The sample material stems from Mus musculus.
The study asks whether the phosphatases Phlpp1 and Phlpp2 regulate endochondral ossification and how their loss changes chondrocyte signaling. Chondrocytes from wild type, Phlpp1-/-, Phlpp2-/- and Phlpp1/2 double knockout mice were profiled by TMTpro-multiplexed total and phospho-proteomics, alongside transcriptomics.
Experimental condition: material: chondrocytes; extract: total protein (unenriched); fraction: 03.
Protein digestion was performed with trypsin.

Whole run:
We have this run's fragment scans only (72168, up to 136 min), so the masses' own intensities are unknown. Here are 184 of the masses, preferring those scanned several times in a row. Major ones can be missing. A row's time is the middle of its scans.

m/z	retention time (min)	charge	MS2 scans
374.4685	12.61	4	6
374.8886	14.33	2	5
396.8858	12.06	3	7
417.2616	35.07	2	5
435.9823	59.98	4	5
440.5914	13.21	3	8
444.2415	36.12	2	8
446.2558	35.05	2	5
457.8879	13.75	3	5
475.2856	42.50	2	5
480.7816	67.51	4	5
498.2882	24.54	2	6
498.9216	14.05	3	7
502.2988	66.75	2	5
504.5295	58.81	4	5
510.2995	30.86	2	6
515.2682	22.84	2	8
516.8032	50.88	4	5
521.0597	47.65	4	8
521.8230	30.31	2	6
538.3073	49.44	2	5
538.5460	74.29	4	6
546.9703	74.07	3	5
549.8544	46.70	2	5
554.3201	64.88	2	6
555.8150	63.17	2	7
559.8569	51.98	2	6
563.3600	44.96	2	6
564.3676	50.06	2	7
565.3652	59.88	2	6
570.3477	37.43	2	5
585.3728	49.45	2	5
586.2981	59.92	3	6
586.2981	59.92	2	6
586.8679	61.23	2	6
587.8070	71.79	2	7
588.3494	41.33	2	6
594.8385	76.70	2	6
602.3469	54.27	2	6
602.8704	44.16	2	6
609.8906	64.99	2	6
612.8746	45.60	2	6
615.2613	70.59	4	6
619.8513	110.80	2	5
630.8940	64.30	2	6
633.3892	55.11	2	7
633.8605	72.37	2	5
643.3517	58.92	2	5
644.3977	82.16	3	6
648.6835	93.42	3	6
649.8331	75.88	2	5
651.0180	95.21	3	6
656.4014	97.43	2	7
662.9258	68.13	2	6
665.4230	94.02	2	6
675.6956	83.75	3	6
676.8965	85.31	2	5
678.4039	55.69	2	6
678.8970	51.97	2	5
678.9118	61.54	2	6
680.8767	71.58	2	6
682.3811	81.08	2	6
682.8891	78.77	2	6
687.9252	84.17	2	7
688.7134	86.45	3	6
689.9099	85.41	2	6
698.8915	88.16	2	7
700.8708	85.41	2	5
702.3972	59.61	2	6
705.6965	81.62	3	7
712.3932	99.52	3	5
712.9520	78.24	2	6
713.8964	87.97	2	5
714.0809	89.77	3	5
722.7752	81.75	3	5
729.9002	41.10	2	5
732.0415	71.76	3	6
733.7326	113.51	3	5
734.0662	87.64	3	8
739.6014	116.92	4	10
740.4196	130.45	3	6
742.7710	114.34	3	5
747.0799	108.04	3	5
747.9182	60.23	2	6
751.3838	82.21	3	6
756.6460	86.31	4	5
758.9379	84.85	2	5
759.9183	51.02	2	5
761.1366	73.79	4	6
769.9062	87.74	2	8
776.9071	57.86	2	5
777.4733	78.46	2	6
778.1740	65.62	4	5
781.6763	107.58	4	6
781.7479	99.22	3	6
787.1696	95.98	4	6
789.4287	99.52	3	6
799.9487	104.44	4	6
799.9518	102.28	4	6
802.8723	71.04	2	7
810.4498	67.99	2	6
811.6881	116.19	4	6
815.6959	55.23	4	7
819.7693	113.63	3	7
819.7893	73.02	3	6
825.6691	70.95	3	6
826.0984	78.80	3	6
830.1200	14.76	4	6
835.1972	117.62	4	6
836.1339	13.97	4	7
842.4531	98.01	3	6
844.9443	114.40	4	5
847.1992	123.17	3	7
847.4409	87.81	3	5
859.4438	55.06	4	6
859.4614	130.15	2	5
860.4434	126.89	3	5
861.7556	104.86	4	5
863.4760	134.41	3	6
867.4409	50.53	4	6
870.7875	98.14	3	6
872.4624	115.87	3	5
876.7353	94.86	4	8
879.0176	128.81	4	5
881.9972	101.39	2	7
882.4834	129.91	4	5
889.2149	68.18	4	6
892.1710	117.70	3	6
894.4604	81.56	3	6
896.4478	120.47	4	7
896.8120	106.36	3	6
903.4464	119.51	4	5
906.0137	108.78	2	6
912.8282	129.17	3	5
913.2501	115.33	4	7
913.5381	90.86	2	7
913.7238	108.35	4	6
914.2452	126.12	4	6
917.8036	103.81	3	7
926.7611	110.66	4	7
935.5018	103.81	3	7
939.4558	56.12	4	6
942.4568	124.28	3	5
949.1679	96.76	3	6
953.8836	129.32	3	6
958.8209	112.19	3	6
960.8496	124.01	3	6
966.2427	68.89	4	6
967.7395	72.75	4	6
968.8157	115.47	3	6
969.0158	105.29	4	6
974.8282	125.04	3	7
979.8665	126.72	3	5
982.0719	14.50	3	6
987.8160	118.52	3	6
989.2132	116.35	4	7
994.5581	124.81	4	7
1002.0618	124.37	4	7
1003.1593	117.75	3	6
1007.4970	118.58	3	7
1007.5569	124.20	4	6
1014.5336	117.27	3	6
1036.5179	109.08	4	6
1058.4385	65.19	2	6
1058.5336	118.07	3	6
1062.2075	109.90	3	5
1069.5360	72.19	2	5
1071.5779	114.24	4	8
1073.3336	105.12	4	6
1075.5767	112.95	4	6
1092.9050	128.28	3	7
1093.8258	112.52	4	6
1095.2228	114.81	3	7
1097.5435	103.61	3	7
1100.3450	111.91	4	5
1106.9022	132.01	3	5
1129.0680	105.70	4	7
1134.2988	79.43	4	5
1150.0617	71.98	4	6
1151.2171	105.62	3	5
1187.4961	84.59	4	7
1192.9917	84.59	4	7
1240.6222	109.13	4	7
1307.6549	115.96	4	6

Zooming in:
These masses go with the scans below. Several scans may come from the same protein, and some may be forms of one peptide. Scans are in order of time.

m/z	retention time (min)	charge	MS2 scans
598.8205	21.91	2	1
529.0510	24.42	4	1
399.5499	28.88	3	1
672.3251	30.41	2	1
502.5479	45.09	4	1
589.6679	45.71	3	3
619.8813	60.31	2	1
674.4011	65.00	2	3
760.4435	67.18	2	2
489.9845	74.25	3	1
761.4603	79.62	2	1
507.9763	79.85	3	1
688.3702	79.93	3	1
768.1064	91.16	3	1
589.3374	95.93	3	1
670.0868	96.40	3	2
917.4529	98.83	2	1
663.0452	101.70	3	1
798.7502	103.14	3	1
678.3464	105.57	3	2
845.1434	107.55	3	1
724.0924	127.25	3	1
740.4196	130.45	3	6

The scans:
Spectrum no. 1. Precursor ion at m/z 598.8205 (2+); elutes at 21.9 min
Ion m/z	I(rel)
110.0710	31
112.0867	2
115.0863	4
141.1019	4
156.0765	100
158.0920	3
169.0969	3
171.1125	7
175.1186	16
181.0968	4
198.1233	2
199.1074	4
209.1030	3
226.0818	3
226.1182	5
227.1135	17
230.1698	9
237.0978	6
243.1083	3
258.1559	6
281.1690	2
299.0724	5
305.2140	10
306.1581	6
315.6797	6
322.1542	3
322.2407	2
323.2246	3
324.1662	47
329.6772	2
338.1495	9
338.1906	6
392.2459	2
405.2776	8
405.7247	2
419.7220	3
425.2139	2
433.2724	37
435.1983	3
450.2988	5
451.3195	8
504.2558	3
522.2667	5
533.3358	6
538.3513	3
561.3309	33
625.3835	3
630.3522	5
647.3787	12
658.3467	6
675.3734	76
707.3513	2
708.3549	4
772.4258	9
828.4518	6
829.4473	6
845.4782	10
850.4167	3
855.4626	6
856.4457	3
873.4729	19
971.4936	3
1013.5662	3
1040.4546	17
Best match: [TMTpro]-QQNPTPAH
Match probability: 0.99
Explained peaks:
- 156.0765: y1
- 675.3734: b3
- 324.1662: y3
- 433.2724: b1
- 561.3309: b2
- 110.0710: imm. H
- 873.4729: b5
- 227.1135: y2
- 647.3787: a3
- 305.2140: tag ion
- 845.4782: a5
- 772.4258: b4
- 405.2776: a1
- 171.1125: int PT-CO
- 306.1581: y3-H2O
- 855.4626: b5-H2O
- 658.3467: b3-NH3
- 533.3358: a2
- 522.2667: y5
- 181.0968: int PT-H2O
- 141.1019: int PA-CO
- 199.1074: int PT
- 209.1030: y2-H2O
- 856.4457: b5-NH3
- 243.1083: int QN
- 169.0969: int PA
- 504.2558: y5-H2O
- 425.2139: y4

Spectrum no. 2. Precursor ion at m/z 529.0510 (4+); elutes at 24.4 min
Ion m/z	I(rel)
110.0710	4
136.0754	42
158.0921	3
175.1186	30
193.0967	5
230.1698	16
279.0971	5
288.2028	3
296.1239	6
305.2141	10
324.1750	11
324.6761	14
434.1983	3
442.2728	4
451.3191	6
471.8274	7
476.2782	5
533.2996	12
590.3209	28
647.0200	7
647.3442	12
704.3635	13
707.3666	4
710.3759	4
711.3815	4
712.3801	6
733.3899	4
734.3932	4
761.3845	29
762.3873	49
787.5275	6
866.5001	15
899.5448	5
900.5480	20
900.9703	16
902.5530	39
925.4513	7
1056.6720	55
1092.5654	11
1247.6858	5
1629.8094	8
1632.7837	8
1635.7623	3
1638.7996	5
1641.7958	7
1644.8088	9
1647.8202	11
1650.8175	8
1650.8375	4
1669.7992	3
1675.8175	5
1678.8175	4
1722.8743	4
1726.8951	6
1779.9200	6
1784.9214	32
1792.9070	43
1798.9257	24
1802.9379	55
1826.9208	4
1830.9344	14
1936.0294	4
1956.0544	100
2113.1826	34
Best match: [TMTpro]-HK[TMTpro]EEDK[TMTpro]GSDR
Match probability: 0.90
Explained peaks:
- 2113.1826: precursor
- 175.1186: y1
- 866.5001: y5
- 1092.5654: y7-H2O
- 305.2141: tag ion
- 1247.6858: b5
- 442.2728: b1
- 110.0710: imm. H
- 158.0921: y1-NH3
- 434.1983: y4

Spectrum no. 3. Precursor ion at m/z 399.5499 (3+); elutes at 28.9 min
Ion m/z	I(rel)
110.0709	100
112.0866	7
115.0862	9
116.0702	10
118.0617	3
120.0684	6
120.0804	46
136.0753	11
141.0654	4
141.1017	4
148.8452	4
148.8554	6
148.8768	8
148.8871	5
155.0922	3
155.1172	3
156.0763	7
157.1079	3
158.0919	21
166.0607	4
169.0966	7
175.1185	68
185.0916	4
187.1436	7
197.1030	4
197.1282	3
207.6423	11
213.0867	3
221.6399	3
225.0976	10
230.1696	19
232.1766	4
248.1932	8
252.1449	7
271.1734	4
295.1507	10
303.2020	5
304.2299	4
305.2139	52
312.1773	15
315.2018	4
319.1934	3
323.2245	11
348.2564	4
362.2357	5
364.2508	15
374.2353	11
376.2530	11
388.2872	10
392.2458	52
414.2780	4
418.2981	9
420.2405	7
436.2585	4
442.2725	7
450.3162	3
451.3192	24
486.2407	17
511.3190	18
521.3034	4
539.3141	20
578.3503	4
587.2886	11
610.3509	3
Best match: [TMTpro]-SFATSSHR
Match probability: 0.99
Explained peaks:
- 110.0709: imm. H
- 175.1185: y1
- 392.2458: b1
- 305.2139: tag ion
- 120.0804: imm. F
- 158.0919: y1-NH3
- 539.3141: b2
- 511.3190: a2
- 486.2407: y4
- 364.2508: a1
- 312.1773: y2
- 587.2886: y5
- 295.1507: y2-NH3
- 225.0976: int SH
- 112.0866: imm. R-NH3
- 521.3034: b2-H2O
- 197.1030: int SH-CO
- 157.1079: y1-H2O
- 610.3509: b3

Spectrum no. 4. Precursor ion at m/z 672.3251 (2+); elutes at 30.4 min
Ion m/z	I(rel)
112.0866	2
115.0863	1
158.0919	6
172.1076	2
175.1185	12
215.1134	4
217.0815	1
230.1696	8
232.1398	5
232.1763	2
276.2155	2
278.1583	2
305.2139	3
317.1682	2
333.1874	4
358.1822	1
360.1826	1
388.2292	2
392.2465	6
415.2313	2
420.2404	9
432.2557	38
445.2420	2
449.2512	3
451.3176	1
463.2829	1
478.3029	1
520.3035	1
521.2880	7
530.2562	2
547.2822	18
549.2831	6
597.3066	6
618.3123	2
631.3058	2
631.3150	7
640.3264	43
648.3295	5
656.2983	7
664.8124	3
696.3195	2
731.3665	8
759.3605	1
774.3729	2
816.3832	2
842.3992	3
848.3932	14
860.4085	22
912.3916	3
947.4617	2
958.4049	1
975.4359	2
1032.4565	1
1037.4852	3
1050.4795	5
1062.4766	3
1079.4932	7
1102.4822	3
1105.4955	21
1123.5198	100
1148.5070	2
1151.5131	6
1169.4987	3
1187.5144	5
Best match: [TMTpro]-DEM[Oxidation]TDVTGR
Match probability: 0.99
Explained peaks:
- 640.3264: precursor-CH4SO(2+)
- 432.2557: y4
- 860.4085: y8-CH4SO
- 547.2822: y5
- 848.3932: b5-CH4SO
- 175.1185: y1
- 420.2404: b1
- 731.3665: y7-CH4SO
- 521.2880: a2
- 158.0919: y1-NH3
- 549.2831: b2
- 392.2465: a1
- 1151.5131: b8-H2O
- 648.3295: y6
- 232.1398: y2
- 333.1874: y3
- 215.1134: y2-NH3
- 912.3916: b5
- 305.2139: tag ion
- 947.4617: b6-CH4SO
- 631.3058: y6-NH3
- 415.2313: y4-NH3
- 530.2562: y5-NH3
- 112.0866: imm. R-NH3
- 696.3195: b3

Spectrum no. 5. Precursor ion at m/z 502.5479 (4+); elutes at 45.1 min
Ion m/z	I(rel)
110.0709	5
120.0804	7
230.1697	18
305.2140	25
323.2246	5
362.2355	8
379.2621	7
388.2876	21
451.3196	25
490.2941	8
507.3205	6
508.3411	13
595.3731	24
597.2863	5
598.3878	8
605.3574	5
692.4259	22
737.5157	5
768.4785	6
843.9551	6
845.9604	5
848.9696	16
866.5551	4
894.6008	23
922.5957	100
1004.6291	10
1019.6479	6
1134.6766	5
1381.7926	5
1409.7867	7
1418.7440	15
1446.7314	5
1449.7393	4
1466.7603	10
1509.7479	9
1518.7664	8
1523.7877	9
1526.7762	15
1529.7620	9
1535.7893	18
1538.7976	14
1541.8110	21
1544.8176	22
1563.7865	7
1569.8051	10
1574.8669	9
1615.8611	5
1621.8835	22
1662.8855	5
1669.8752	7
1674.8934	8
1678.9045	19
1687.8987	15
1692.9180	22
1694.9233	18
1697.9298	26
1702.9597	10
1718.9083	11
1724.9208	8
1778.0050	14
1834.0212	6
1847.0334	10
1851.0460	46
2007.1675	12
Best match: [TMTpro]-K[TMTpro]EREEEFK[TMTpro]
Match probability: 0.90
Explained peaks:
- 451.3196: y1
- 305.2140: tag ion
- 2007.1675: precursor
- 598.3878: y2
- 120.0804: imm. F
- 1409.7867: b6
- 737.5157: b1
- 1381.7926: a6
- 1134.6766: b4-NH3
- 866.5551: b2

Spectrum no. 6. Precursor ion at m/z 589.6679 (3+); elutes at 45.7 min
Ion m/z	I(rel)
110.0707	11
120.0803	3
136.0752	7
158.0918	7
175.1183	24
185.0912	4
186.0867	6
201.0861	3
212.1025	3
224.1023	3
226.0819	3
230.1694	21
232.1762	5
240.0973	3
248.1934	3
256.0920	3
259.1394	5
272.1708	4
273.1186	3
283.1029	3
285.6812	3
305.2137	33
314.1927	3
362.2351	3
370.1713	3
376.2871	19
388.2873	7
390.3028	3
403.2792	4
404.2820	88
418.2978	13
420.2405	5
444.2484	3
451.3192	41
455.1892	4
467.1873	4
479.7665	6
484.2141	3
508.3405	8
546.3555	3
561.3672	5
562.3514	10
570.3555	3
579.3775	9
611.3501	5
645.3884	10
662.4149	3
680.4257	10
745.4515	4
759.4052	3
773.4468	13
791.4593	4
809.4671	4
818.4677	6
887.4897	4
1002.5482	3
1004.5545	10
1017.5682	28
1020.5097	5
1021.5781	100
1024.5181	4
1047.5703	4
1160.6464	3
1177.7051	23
Best match: [TMTpro]-VPSGQNAETQK[TMTpro]
Match probability: 0.99
Explained peaks:
- 404.2820: b1
- 451.3192: y1
- 305.2137: tag ion
- 376.2871: a1
- 773.4468: b5
- 680.4257: y3
- 645.3884: b4
- 562.3514: y2-NH3
- 579.3775: y2
- 561.3672: y2-H2O
- 745.4515: a5
- 887.4897: b6
- 791.4593: y4-H2O
- 809.4671: y4
- 370.1713: int PSGQ
- 570.3555: b3-H2O
- 273.1186: int SGQ
- 662.4149: y3-H2O
- 484.2141: int PSGQN

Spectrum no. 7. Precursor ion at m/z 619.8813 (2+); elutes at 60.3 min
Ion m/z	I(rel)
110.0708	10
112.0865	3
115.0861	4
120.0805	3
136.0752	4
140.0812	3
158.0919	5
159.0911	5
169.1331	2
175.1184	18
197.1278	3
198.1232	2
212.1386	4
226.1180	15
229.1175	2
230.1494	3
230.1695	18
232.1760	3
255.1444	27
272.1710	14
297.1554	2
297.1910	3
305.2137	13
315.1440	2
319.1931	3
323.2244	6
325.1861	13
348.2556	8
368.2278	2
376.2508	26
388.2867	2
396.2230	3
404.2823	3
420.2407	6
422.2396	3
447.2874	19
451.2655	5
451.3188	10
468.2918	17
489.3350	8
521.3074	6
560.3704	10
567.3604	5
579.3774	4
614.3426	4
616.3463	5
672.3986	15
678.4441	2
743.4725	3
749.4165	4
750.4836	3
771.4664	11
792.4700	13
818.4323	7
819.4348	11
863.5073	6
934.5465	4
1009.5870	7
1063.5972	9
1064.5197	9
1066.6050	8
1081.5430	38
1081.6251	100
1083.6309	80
Best match: [TMTpro]-AAPQVPVPR
Match probability: 0.99
Explained peaks:
- 255.1444: y2-NH3
- 376.2508: b1
- 447.2874: b2
- 175.1184: y1
- 468.2918: y4
- 672.3986: b4
- 272.1710: y2
- 792.4700: y7
- 325.1861: int PQV
- 305.2137: tag ion
- 771.4664: b5
- 348.2556: a1
- 521.3074: int PQVPV
- 863.5073: y8
- 451.2655: y4-NH3
- 567.3604: y5
- 158.0919: y1-NH3
- 396.2230: int APQV
- 743.4725: a5
- 112.0865: imm. R-NH3
- 422.2396: int PQVP
- 297.1554: int APQ

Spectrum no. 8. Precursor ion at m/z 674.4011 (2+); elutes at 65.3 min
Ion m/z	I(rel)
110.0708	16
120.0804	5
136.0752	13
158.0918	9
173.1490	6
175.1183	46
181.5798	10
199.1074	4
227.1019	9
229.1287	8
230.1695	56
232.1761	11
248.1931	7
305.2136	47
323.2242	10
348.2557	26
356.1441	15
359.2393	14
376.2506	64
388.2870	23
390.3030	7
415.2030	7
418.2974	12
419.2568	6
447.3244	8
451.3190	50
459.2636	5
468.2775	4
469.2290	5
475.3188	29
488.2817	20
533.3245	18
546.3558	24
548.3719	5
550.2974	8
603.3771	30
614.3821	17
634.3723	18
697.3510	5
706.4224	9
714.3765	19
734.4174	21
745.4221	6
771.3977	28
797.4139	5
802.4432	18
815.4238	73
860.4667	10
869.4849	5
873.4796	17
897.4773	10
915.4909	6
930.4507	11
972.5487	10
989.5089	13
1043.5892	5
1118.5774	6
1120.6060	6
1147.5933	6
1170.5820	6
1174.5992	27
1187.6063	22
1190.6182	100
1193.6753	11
Best match: [TMTpro]-AVAGMYK[TMTpro]
Match probability: 0.99
Explained peaks:
- 376.2506: b1
- 451.3190: y1
- 305.2136: tag ion
- 603.3771: b4
- 475.3188: b2
- 348.2557: a1
- 546.3558: b3
- 734.4174: b5
- 802.4432: y4
- 873.4796: y5
- 614.3821: y2
- 136.0752: imm. Y
- 897.4773: b6
- 972.5487: y6
- 706.4224: a5
- 447.3244: a2
- 745.4221: y3
- 869.4849: a6
Probably co-isolated: [TMTpro]-LDTPEEIAR (2+, m/z 674.37): y1 175.1183, y3 359.2393, y4 488.2817, b2 533.3245, b3 634.3723, y6 714.3765, y7 815.4238, b5 860.4667, y8 930.4507, b6 989.5089

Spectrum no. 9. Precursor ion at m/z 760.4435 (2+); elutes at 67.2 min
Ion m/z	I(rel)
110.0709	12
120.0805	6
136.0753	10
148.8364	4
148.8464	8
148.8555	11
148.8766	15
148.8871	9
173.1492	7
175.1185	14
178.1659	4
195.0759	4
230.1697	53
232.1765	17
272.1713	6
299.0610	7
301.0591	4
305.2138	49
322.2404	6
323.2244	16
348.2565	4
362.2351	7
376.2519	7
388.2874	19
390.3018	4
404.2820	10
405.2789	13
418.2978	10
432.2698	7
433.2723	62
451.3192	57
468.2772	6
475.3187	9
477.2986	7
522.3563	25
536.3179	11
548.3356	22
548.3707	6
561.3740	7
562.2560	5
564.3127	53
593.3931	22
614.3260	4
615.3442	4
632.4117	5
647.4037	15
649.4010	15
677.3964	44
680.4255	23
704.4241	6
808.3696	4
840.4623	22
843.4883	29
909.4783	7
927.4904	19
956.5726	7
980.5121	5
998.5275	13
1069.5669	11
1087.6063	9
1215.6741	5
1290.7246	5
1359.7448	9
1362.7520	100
Best match: [TMTpro]-QMIYSAAK[TMTpro]
Match probability: 0.99
Explained peaks:
- 433.2723: b1
- 451.3192: y1
- 564.3127: b2
- 305.2138: tag ion
- 677.3964: b3
- 843.4883: y5
- 522.3563: y2
- 680.4255: y4
- 593.3931: y3
- 840.4623: b4
- 927.4904: b5
- 649.4010: a3
- 998.5275: b6
- 405.2789: a1
- 536.3179: a2
- 1069.5669: b7
- 136.0753: imm. Y
- 1087.6063: y7
- 956.5726: y6
- 909.4783: b5-H2O
- 980.5121: b6-H2O

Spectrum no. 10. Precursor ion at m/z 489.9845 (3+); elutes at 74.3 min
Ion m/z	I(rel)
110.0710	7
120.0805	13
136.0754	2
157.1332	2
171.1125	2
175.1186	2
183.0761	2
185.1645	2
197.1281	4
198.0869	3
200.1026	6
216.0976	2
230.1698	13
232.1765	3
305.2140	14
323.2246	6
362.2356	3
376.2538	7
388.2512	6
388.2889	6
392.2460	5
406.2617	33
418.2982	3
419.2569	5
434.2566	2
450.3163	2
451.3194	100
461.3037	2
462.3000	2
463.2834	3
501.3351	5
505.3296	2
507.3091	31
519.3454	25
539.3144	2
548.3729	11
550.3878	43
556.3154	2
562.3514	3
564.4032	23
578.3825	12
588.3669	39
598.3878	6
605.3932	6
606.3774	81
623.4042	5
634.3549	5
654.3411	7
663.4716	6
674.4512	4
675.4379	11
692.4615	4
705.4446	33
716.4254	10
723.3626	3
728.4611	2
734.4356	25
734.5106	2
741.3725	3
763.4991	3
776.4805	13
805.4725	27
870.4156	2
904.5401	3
Best match: K[TMTpro]ELTQIK[TMTpro]
Match probability: 0.65
Alternatives: [TMTpro]-TLSQAIVK[TMTpro] (0.10); something else (0.25)
The evidence is split between these peptides.
Explained peaks for the first candidate:
- 451.3194: y1
- 564.4032: y2
- 305.2140: tag ion
- 776.4805: b4
- 675.4379: b3
- 388.2512: y4-H2O(2+)
- 674.4512: y3-H2O
- 692.4615: y3
- 562.3514: b2
- 904.5401: b5

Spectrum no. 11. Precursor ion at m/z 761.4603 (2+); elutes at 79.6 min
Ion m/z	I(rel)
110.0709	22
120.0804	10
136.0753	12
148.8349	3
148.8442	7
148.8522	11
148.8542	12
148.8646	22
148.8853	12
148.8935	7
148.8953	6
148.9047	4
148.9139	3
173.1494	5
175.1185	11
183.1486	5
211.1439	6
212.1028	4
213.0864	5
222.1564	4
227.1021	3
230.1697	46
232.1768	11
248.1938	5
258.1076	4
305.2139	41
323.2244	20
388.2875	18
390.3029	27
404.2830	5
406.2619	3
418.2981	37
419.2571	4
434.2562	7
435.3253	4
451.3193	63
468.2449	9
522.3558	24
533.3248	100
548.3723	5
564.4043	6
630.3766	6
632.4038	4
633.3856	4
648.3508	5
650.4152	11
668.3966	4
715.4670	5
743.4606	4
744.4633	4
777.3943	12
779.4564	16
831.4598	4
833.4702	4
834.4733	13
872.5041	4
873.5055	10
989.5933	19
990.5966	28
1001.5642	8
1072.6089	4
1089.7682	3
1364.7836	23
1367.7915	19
Best match: [TMTpro]-LDPLEQAK[TMTpro]
Match probability: 0.99
Explained peaks:
- 533.3248: b2
- 451.3193: y1
- 305.2139: tag ion
- 418.2981: b1
- 390.3029: a1
- 522.3558: y2
- 989.5933: y6
- 779.4564: y4
- 650.4152: y3
- 468.2449: int PLEQ
- 630.3766: b3
- 715.4670: a4
- 872.5041: b5
- 633.3856: y3-NH3
- 743.4606: b4
- 632.4038: y3-H2O

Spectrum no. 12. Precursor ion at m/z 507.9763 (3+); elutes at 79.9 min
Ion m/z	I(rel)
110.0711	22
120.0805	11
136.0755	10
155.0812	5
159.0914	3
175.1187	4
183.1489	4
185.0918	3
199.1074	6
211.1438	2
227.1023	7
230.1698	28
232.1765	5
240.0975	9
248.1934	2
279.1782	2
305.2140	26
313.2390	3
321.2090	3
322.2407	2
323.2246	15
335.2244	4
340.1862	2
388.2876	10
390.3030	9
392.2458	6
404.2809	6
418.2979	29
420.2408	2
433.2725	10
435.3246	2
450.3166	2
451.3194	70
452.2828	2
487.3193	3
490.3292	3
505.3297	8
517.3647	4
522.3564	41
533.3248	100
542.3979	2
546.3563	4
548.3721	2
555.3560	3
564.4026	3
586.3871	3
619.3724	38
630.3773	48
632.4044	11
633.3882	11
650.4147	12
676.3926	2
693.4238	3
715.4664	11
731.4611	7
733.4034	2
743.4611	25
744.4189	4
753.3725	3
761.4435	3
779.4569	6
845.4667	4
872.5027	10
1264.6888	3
Same neutral mass as scan 11, at another charge and at about the same time. Shared peaks include that scan's b2, b3, b4, b5, y1, y2, y3 and y4.
Best match: [TMTpro]-LDPLEQAK[TMTpro]
Match probability: 0.99
Explained peaks:
- 533.3248: b2
- 451.3194: y1
- 630.3773: b3
- 522.3564: y2
- 418.2979: b1
- 305.2140: tag ion
- 743.4611: b4
- 650.4147: y3
- 633.3882: y3-NH3
- 715.4664: a4
- 632.4044: y3-H2O
- 872.5027: b5
- 390.3030: a1
- 505.3297: a2
- 779.4569: y4
- 183.1489: int PL-CO
- 761.4435: y4-H2O
- 211.1438: int PL
- 340.1862: int PLE

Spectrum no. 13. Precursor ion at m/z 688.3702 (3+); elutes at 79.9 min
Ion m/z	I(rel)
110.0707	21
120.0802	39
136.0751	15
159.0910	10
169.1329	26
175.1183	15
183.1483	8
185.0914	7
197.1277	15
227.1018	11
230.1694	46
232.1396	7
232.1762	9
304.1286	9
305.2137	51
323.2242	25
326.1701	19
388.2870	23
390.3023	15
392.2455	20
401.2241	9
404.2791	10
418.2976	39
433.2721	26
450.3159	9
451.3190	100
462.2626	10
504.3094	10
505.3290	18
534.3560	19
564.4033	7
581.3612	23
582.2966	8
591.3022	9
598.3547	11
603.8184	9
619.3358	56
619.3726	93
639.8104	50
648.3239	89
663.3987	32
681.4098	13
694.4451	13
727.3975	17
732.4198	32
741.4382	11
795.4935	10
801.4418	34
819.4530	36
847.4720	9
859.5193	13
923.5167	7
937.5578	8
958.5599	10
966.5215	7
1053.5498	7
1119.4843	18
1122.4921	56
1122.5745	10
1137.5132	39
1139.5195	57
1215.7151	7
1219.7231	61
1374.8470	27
Best match: [TMTpro]-QADLSFSSPVEM[Oxidation]K[TMTpro]
Match probability: 0.99
Explained peaks:
- 451.3190: y1
- 619.3358: b3
- 305.2137: tag ion
- 120.0802: imm. F
- 819.4530: b5
- 801.4418: b5-H2O
- 663.3987: y3-CH4SO
- 732.4198: b4
- 433.2721: b1
- 534.3560: y2-CH4SO
- 326.1701: int PVE
- 727.3975: y3
- 859.5193: y5-CH4SO
- 598.3547: y2
- 462.2626: y5(2+)
- 1122.5745: b8-H2O
- 504.3094: b2
- 923.5167: y5
- 966.5215: b6
- 1053.5498: b7

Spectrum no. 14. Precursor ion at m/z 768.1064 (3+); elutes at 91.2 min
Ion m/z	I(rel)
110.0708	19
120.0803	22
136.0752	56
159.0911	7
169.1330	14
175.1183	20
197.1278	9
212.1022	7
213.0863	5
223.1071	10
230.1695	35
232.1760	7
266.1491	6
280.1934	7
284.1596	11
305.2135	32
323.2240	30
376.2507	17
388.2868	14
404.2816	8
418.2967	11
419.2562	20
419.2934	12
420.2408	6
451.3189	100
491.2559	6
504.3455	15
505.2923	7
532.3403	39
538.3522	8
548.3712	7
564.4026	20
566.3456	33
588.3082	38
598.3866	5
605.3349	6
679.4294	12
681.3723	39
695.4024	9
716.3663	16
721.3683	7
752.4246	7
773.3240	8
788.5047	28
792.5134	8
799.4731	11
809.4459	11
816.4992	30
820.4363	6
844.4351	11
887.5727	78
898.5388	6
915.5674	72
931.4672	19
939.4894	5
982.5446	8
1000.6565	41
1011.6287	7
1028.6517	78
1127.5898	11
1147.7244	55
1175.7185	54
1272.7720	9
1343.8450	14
Best match: [TMTpro]-RLNQVIFPVSYN[Deamidated]DK[TMTpro]
Match probability: 0.99
Explained peaks:
- 451.3189: y1
- 1028.6517: b6
- 887.5727: a5
- 915.5674: b5
- 136.0752: imm. Y
- 1147.7244: a7
- 1175.7185: b7
- 1000.6565: a6
- 681.3723: y3
- 566.3456: y2
- 305.2135: tag ion
- 816.4992: b4
- 788.5047: a4
- 120.0803: imm. F
- 931.4672: y5
- 169.1330: int PV-CO
- 799.4731: b4-NH3
- 284.1596: int PVS
- 1127.5898: y7
- 844.4351: y4
- 197.1278: int PV
- 1272.7720: b8
- 1011.6287: b6-NH3
- 266.1491: int PVS-H2O
- 898.5388: b5-NH3

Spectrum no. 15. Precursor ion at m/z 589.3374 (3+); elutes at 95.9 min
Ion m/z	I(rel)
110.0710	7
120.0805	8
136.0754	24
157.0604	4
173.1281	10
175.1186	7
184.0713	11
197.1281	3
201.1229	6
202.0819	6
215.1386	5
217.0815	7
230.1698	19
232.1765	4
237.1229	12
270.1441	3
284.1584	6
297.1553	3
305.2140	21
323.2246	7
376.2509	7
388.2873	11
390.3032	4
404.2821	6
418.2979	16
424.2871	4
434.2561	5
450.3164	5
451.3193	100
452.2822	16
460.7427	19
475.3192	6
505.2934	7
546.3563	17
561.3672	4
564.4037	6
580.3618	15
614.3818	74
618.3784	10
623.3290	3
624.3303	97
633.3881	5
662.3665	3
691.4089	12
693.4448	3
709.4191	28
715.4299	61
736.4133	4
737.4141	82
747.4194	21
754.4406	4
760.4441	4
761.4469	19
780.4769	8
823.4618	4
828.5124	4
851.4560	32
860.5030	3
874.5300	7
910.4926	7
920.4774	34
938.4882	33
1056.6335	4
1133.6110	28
Best match: [TMTpro]-FDGLNSLTYK[TMTpro]
Match probability: 0.99
Explained peaks:
- 451.3193: y1
- 624.3303: b3
- 737.4141: b4
- 614.3818: y2
- 715.4299: y3
- 920.4774: b6-H2O
- 938.4882: b6
- 851.4560: b5
- 709.4191: a4
- 136.0754: imm. Y
- 305.2140: tag ion
- 452.2822: b1
- 184.0713: int NS-H2O
- 173.1281: int SL-CO
- 120.0805: imm. F
- 910.4926: a6
- 202.0819: int NS
- 201.1229: int SL
- 215.1386: int LT
- 424.2871: a1
- 823.4618: a5
- 828.5124: y4
- 197.1281: int LT-H2O
Probably co-isolated: [TMTpro]-LQSQLLSIEK[TMTpro] (3+, m/z 589.70): b2 546.3563, y2 580.3618, b3 633.3881, y3 693.4448, b4 761.4469, y4 780.4769, b5 874.5300

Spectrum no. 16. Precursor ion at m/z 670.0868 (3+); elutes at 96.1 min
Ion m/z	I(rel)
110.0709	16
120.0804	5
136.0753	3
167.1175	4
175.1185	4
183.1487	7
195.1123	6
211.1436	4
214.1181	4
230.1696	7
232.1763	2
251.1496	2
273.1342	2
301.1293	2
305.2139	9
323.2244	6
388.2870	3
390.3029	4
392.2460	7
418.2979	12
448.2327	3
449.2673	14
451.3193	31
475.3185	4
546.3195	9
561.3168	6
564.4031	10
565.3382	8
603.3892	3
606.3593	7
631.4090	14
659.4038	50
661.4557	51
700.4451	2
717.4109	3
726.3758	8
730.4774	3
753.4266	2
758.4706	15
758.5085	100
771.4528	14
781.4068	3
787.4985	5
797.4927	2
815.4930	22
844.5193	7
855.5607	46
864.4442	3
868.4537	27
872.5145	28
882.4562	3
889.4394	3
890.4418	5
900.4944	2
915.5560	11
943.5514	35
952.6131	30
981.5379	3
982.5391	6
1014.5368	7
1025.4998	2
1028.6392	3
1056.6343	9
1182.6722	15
Best match: [TMTpro]-SGPIVGGALPPPPIK[TMTpro]
Match probability: 0.99
Explained peaks:
- 758.5085: y4
- 661.4557: y3
- 659.4038: b4
- 855.5607: y5
- 943.5514: b8
- 451.3193: y1
- 952.6131: y6
- 872.5145: b7
- 815.4930: b6
- 758.4706: b5
- 631.4090: a4
- 449.2673: b2
- 915.5560: a8
- 564.4031: y2
- 1056.6343: b9
- 546.3195: b3
- 305.2139: tag ion
- 392.2460: b1
- 844.5193: a7
- 183.1487: int PI-CO
- 195.1123: int PP
- 787.4985: a6
- 167.1175: int PP-CO
- 211.1436: int PI
- 214.1181: int VGG
- 730.4774: a5
- 1028.6392: a9
Probably co-isolated: [TMTpro]-LGMFDLHYC[Carbamidomethyl]DK[TMTpro] (3+, m/z 669.68): b2 475.3185, b3 606.3593, y3 726.3758, b4 753.4266, b5 868.4537, y4 889.4394, b6 981.5379

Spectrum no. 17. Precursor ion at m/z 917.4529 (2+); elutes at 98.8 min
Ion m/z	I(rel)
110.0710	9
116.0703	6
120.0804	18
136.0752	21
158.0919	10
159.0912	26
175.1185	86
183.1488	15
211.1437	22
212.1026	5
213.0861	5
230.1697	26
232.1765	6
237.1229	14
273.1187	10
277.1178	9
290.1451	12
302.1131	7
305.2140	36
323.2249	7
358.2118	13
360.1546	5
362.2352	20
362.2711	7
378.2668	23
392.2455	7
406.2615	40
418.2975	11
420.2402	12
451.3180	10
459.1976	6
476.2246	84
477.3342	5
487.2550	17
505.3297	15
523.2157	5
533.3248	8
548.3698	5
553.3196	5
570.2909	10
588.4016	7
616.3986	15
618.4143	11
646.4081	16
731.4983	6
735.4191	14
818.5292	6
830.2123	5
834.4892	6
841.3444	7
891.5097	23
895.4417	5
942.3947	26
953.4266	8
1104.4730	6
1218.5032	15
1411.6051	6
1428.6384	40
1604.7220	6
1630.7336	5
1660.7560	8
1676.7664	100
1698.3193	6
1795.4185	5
Best match: [TMTpro]-TPLFETYSDWDR
Match probability: 0.99
Explained peaks:
- 175.1185: y1
- 476.2246: y3
- 1428.6384: y11
- 406.2615: b1
- 305.2140: tag ion
- 159.0912: imm. W
- 942.3947: y7
- 378.2668: a1
- 211.1437: int PL
- 136.0752: imm. Y
- 120.0804: imm. F
- 487.2550: int PLFE
- 183.1488: int PL-CO
- 1218.5032: y9
- 616.3986: b3
- 358.2118: int PLF
- 290.1451: y2
- 273.1187: y2-NH3
- 158.0919: y1-NH3
- 277.1178: int FE
- 841.3444: y6
- 302.1131: int DW
- 588.4016: a3
- 1411.6051: y11-NH3
- 459.1976: y3-NH3

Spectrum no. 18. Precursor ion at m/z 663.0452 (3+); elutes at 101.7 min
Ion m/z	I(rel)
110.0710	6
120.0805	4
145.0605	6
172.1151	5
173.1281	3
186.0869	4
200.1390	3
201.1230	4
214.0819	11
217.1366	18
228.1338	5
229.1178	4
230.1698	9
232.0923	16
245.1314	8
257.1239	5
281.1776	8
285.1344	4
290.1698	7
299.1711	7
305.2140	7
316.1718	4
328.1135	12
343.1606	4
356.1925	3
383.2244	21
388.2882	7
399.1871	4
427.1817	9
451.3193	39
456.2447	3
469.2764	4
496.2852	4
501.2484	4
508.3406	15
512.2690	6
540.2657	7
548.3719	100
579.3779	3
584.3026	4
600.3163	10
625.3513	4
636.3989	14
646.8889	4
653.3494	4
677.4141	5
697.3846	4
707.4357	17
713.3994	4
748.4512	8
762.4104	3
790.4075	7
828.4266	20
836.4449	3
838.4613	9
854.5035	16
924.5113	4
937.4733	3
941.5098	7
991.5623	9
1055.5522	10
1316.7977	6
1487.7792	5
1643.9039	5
Best match: MIAGQVLDINLAAEPK[TMTpro]
Match probability: 0.99
Explained peaks:
- 548.3719: y2
- 451.3193: y1
- 828.4266: b8
- 217.1366: a2
- 1055.5522: b10
- 600.3163: b6
- 245.1314: b2
- 748.4512: y4
- 305.2140: tag ion
- 299.1711: int NLA
- 941.5098: b9
- 228.1338: int QV
- 257.1239: int AGQ
- 677.4141: y3
- 501.2484: b5
- 186.0869: int GQ
- 316.1718: b3
- 713.3994: b7
- 201.1230: int LD-CO
- 229.1178: int LD
- 343.1606: int DIN
- 356.1925: int AGQV
- 456.2447: int QVLD
- 200.1390: int QV-CO

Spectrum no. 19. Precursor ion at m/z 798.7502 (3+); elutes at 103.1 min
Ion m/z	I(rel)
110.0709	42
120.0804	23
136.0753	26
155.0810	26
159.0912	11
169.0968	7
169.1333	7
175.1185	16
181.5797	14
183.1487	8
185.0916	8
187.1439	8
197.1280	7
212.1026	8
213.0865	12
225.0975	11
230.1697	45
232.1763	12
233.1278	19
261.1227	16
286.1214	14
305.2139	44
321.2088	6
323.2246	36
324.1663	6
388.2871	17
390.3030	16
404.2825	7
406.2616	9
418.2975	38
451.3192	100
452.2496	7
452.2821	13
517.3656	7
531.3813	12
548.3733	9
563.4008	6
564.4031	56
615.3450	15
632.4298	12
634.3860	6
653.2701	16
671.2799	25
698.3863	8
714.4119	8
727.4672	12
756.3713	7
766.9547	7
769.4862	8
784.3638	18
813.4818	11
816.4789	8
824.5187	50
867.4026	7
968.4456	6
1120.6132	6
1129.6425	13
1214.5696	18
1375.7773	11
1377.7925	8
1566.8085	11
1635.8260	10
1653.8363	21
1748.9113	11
Best match: HSVESMITTLDPGMAPYIK[TMTpro]
Match probability: 0.99
Explained peaks:
- 451.3192: y1
- 564.4031: y2
- 824.5187: y4
- 305.2139: tag ion
- 110.0709: imm. H
- 136.0753: imm. Y
- 671.2799: b6
- 784.3638: b7
- 1214.5696: b11
- 653.2701: b6-H2O
- 286.1214: int PGM
- 727.4672: y3
- 225.0975: b2
- 867.4026: b8-H2O
- 756.3713: a7
- 324.1663: b3
- 968.4456: b9-H2O

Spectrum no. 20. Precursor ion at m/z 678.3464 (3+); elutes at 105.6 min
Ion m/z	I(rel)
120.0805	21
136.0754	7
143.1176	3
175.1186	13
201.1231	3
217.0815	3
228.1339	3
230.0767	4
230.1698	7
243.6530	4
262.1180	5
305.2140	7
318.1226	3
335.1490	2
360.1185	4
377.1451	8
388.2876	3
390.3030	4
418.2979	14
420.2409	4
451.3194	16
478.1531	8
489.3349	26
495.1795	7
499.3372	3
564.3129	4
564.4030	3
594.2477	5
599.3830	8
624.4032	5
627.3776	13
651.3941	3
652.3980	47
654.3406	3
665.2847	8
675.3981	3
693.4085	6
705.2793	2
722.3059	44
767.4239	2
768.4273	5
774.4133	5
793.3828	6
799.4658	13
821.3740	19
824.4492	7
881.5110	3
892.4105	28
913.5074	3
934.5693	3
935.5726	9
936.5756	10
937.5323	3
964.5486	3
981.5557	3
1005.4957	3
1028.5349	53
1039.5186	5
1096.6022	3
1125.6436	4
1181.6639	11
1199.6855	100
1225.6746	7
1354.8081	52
Best match: [TMTpro]-LAYFNDIAVGAVC[Carbamidomethyl]C[Carbamidomethyl]R
Match probability: 0.99
Explained peaks:
- 1028.5349: b6
- 652.3980: b3
- 722.3059: y6
- 892.4105: y8
- 489.3349: b2
- 120.0805: imm. F
- 821.3740: y7
- 418.2979: b1
- 175.1186: y1
- 799.4658: b4
- 478.1531: y3-NH3
- 665.2847: y5
- 377.1451: int FND
- 136.0754: imm. Y
- 305.2140: tag ion
- 495.1795: y3
- 262.1180: int FN
- 594.2477: y4
- 624.4032: a3
- 230.0767: int ND
- 390.3030: a1
- 318.1226: y2-NH3
- 228.1339: int AVG
- 913.5074: b5
- 1005.4957: y9
- 335.1490: y2
- 705.2793: y6-NH3
Probably co-isolated: [TMTpro]-DFSLLTVVR (2+, m/z 677.41): b3 654.3406, b4 767.4239, y8 934.5693, b6 981.5557

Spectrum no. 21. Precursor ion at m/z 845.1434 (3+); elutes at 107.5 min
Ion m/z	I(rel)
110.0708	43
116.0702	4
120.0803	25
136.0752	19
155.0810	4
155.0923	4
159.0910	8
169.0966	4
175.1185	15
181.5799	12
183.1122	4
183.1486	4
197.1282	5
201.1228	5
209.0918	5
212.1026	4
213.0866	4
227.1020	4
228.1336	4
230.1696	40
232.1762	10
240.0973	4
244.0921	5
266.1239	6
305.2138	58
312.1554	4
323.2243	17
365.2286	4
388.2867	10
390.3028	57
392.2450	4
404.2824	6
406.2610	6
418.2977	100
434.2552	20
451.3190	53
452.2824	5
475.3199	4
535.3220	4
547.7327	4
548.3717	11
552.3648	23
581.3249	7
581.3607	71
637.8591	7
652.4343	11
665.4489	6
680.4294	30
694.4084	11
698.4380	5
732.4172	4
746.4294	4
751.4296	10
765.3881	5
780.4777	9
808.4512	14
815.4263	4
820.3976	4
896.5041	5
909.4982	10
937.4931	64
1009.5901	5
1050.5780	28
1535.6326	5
Best match: [TMTpro]-EFLGGEIPLHQLDDLTK[TMTpro]
Match probability: 0.99
Explained peaks:
- 937.4931: b6
- 305.2138: tag ion
- 451.3190: y1
- 110.0708: imm. H
- 1050.5780: b7
- 120.0803: imm. F
- 552.3648: y2
- 434.2552: b1
- 808.4512: b5
- 694.4084: b3
- 751.4296: b4
- 909.4982: a6
- 780.4777: y4
- 581.3249: b2
- 665.4489: y3
- 406.2610: a1
- 244.0921: int GGE
- 228.1336: int LGG

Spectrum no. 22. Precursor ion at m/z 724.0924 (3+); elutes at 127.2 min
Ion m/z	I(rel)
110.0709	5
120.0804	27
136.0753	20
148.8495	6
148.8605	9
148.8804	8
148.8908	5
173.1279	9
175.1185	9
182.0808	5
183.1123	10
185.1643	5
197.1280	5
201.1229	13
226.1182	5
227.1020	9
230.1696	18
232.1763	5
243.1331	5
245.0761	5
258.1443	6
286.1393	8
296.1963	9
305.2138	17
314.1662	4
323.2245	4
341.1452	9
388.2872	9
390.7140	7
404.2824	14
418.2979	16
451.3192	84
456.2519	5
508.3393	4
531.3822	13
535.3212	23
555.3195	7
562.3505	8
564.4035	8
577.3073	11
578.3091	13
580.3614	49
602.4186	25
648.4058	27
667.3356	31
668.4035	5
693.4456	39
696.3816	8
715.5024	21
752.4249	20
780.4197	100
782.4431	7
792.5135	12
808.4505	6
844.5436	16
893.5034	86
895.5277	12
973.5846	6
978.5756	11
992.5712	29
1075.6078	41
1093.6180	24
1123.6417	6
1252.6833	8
Best match: [TMTpro]-W[Dioxidation]SGLLVTVGEVLEK[TMTpro]
Match probability: 0.85
Alternatives: something else (0.15)
Explained peaks:
- 780.4197: b4
- 893.5034: b5
- 451.3192: y1
- 580.3614: y2
- 1075.6078: b7-H2O
- 693.4456: y3
- 667.3356: b3
- 992.5712: b6
- 1093.6180: b7
- 752.4249: a4
- 305.2138: tag ion
- 201.1229: int VT
- 792.5135: y4
- 978.5756: y6
- 183.1123: int VT-H2O
- 173.1279: int VT-CO
- 562.3505: y2-H2O
- 286.1393: int VGE
- 258.1443: int SGL
- 243.1331: int LE

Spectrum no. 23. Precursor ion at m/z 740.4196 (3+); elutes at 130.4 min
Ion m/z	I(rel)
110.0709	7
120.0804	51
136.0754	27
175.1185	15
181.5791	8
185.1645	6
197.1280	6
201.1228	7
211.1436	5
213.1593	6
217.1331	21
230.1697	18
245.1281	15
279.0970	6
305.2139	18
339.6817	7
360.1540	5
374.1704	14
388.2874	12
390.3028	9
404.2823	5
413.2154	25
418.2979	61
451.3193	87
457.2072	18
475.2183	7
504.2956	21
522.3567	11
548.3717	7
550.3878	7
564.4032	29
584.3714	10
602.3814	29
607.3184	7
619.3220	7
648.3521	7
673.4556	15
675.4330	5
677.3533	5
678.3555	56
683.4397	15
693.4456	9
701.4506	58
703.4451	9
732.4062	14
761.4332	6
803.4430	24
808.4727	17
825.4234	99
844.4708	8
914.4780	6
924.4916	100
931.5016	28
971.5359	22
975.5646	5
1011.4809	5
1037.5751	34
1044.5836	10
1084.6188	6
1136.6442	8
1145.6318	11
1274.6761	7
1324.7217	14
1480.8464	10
Best match: [TMTpro]-LPSVPFETIQALDVVMR
Match probability: 0.99
Explained peaks:
- 418.2979: b1
- 701.4506: b4
- 120.0804: imm. F
- 602.3814: b3
- 931.5016: y8
- 803.4430: y7
- 504.2956: y4
- 305.2139: tag ion
- 683.4397: b4-H2O
- 673.4556: a4
- 175.1185: y1
- 732.4062: y6
- 374.1704: int PFE
- 1145.6318: y10
- 584.3714: b3-H2O
- 1044.5836: y9
- 390.3028: a1
- 475.2183: int PFET
- 1274.6761: y11
- 619.3220: y5
- 914.4780: y8-NH3

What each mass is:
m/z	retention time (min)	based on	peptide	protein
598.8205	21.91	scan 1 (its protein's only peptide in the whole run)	[TMTpro]-QQNPTPAH	Leng1 (rests on one peptide)
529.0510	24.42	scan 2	[TMTpro]-HK[TMTpro]EEDK[TMTpro]GSDR	Bclaf1
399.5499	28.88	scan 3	[TMTpro]-SFATSSHR	Bclaf1
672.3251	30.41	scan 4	[TMTpro]-DEM[Oxidation]TDVTGR	Ago2
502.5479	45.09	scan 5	[TMTpro]-K[TMTpro]EREEEFK[TMTpro]	Bclaf1
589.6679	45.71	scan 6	[TMTpro]-VPSGQNAETQK[TMTpro]	Naa50
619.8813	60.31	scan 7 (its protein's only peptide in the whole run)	[TMTpro]-AAPQVPVPR	Tubgcp2 (rests on one peptide)
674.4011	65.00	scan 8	[TMTpro]-AVAGMYK[TMTpro]	Prrc1
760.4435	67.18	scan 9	[TMTpro]-QMIYSAAK[TMTpro]	Prrc1
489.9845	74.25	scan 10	K[TMTpro]ELTQIK[TMTpro] (uncertain)	Hnrnpc (or a close relative), if the peptide is right
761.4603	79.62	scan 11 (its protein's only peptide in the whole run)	[TMTpro]-LDPLEQAK[TMTpro]	C1d (rests on one peptide)
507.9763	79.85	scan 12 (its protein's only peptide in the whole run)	[TMTpro]-LDPLEQAK[TMTpro]	C1d (rests on one peptide)
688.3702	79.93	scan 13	[TMTpro]-QADLSFSSPVEM[Oxidation]K[TMTpro]	Hnrnpc
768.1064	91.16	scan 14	[TMTpro]-RLNQVIFPVSYN[Deamidated]DK[TMTpro]	Naa50
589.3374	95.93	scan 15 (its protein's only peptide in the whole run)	[TMTpro]-FDGLNSLTYK[TMTpro]	B4galt1 (rests on one peptide)
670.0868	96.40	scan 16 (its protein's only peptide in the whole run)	[TMTpro]-SGPIVGGALPPPPIK[TMTpro]	Ythdf1 (rests on one peptide)
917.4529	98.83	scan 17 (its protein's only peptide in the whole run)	[TMTpro]-TPLFETYSDWDR	Mtmr10 (rests on one peptide)
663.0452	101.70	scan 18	MIAGQVLDINLAAEPK[TMTpro]	Hnrnpc
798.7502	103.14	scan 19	HSVESMITTLDPGMAPYIK[TMTpro]	Prrc1
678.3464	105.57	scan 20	[TMTpro]-LAYFNDIAVGAVC[Carbamidomethyl]C[Carbamidomethyl]R	Naa50
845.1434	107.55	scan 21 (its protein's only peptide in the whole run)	[TMTpro]-EFLGGEIPLHQLDDLTK[TMTpro]	Myo19 (rests on one peptide)
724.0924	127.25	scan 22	[TMTpro]-W[Dioxidation]SGLLVTVGEVLEK[TMTpro]	Prrc1
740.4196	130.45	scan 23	[TMTpro]-LPSVPFETIQALDVVMR	Ago2

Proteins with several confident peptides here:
- Scans 2, 3 and 5: 3 peptides of Bcl-2-associated transcription factor 1 (Bclaf1, Q8K019). These scans cover residues 420-427, 476-485 and 770-777 of its 919 residues.
- Scans 4 and 23: 2 peptides of Protein argonaute-2 (Ago2, Q8CJG0). These scans cover residues 152-168 and 404-412 of its 860 residues.
- Scans 6, 14 and 20: 3 peptides of N-alpha-acetyltransferase 50 (Naa50, Q6PGB6). These scans cover residues 21-34, 48-62 and 156-166 of its 169 residues.
- Scans 8, 9, 19 and 22: 4 peptides of Protein PRRC1 (Prrc1, Q3UPH1). These scans cover residues 233-251, 387-400 and 421-435 of its 443 residues.
- Scans 13 and 18: 2 peptides of Heterogeneous nuclear ribonucleoproteins C1/C2 (Hnrnpc, Q9Z204). These scans cover residues 74-89 and 225-237 of its 313 residues. Scan 10 may belong here too.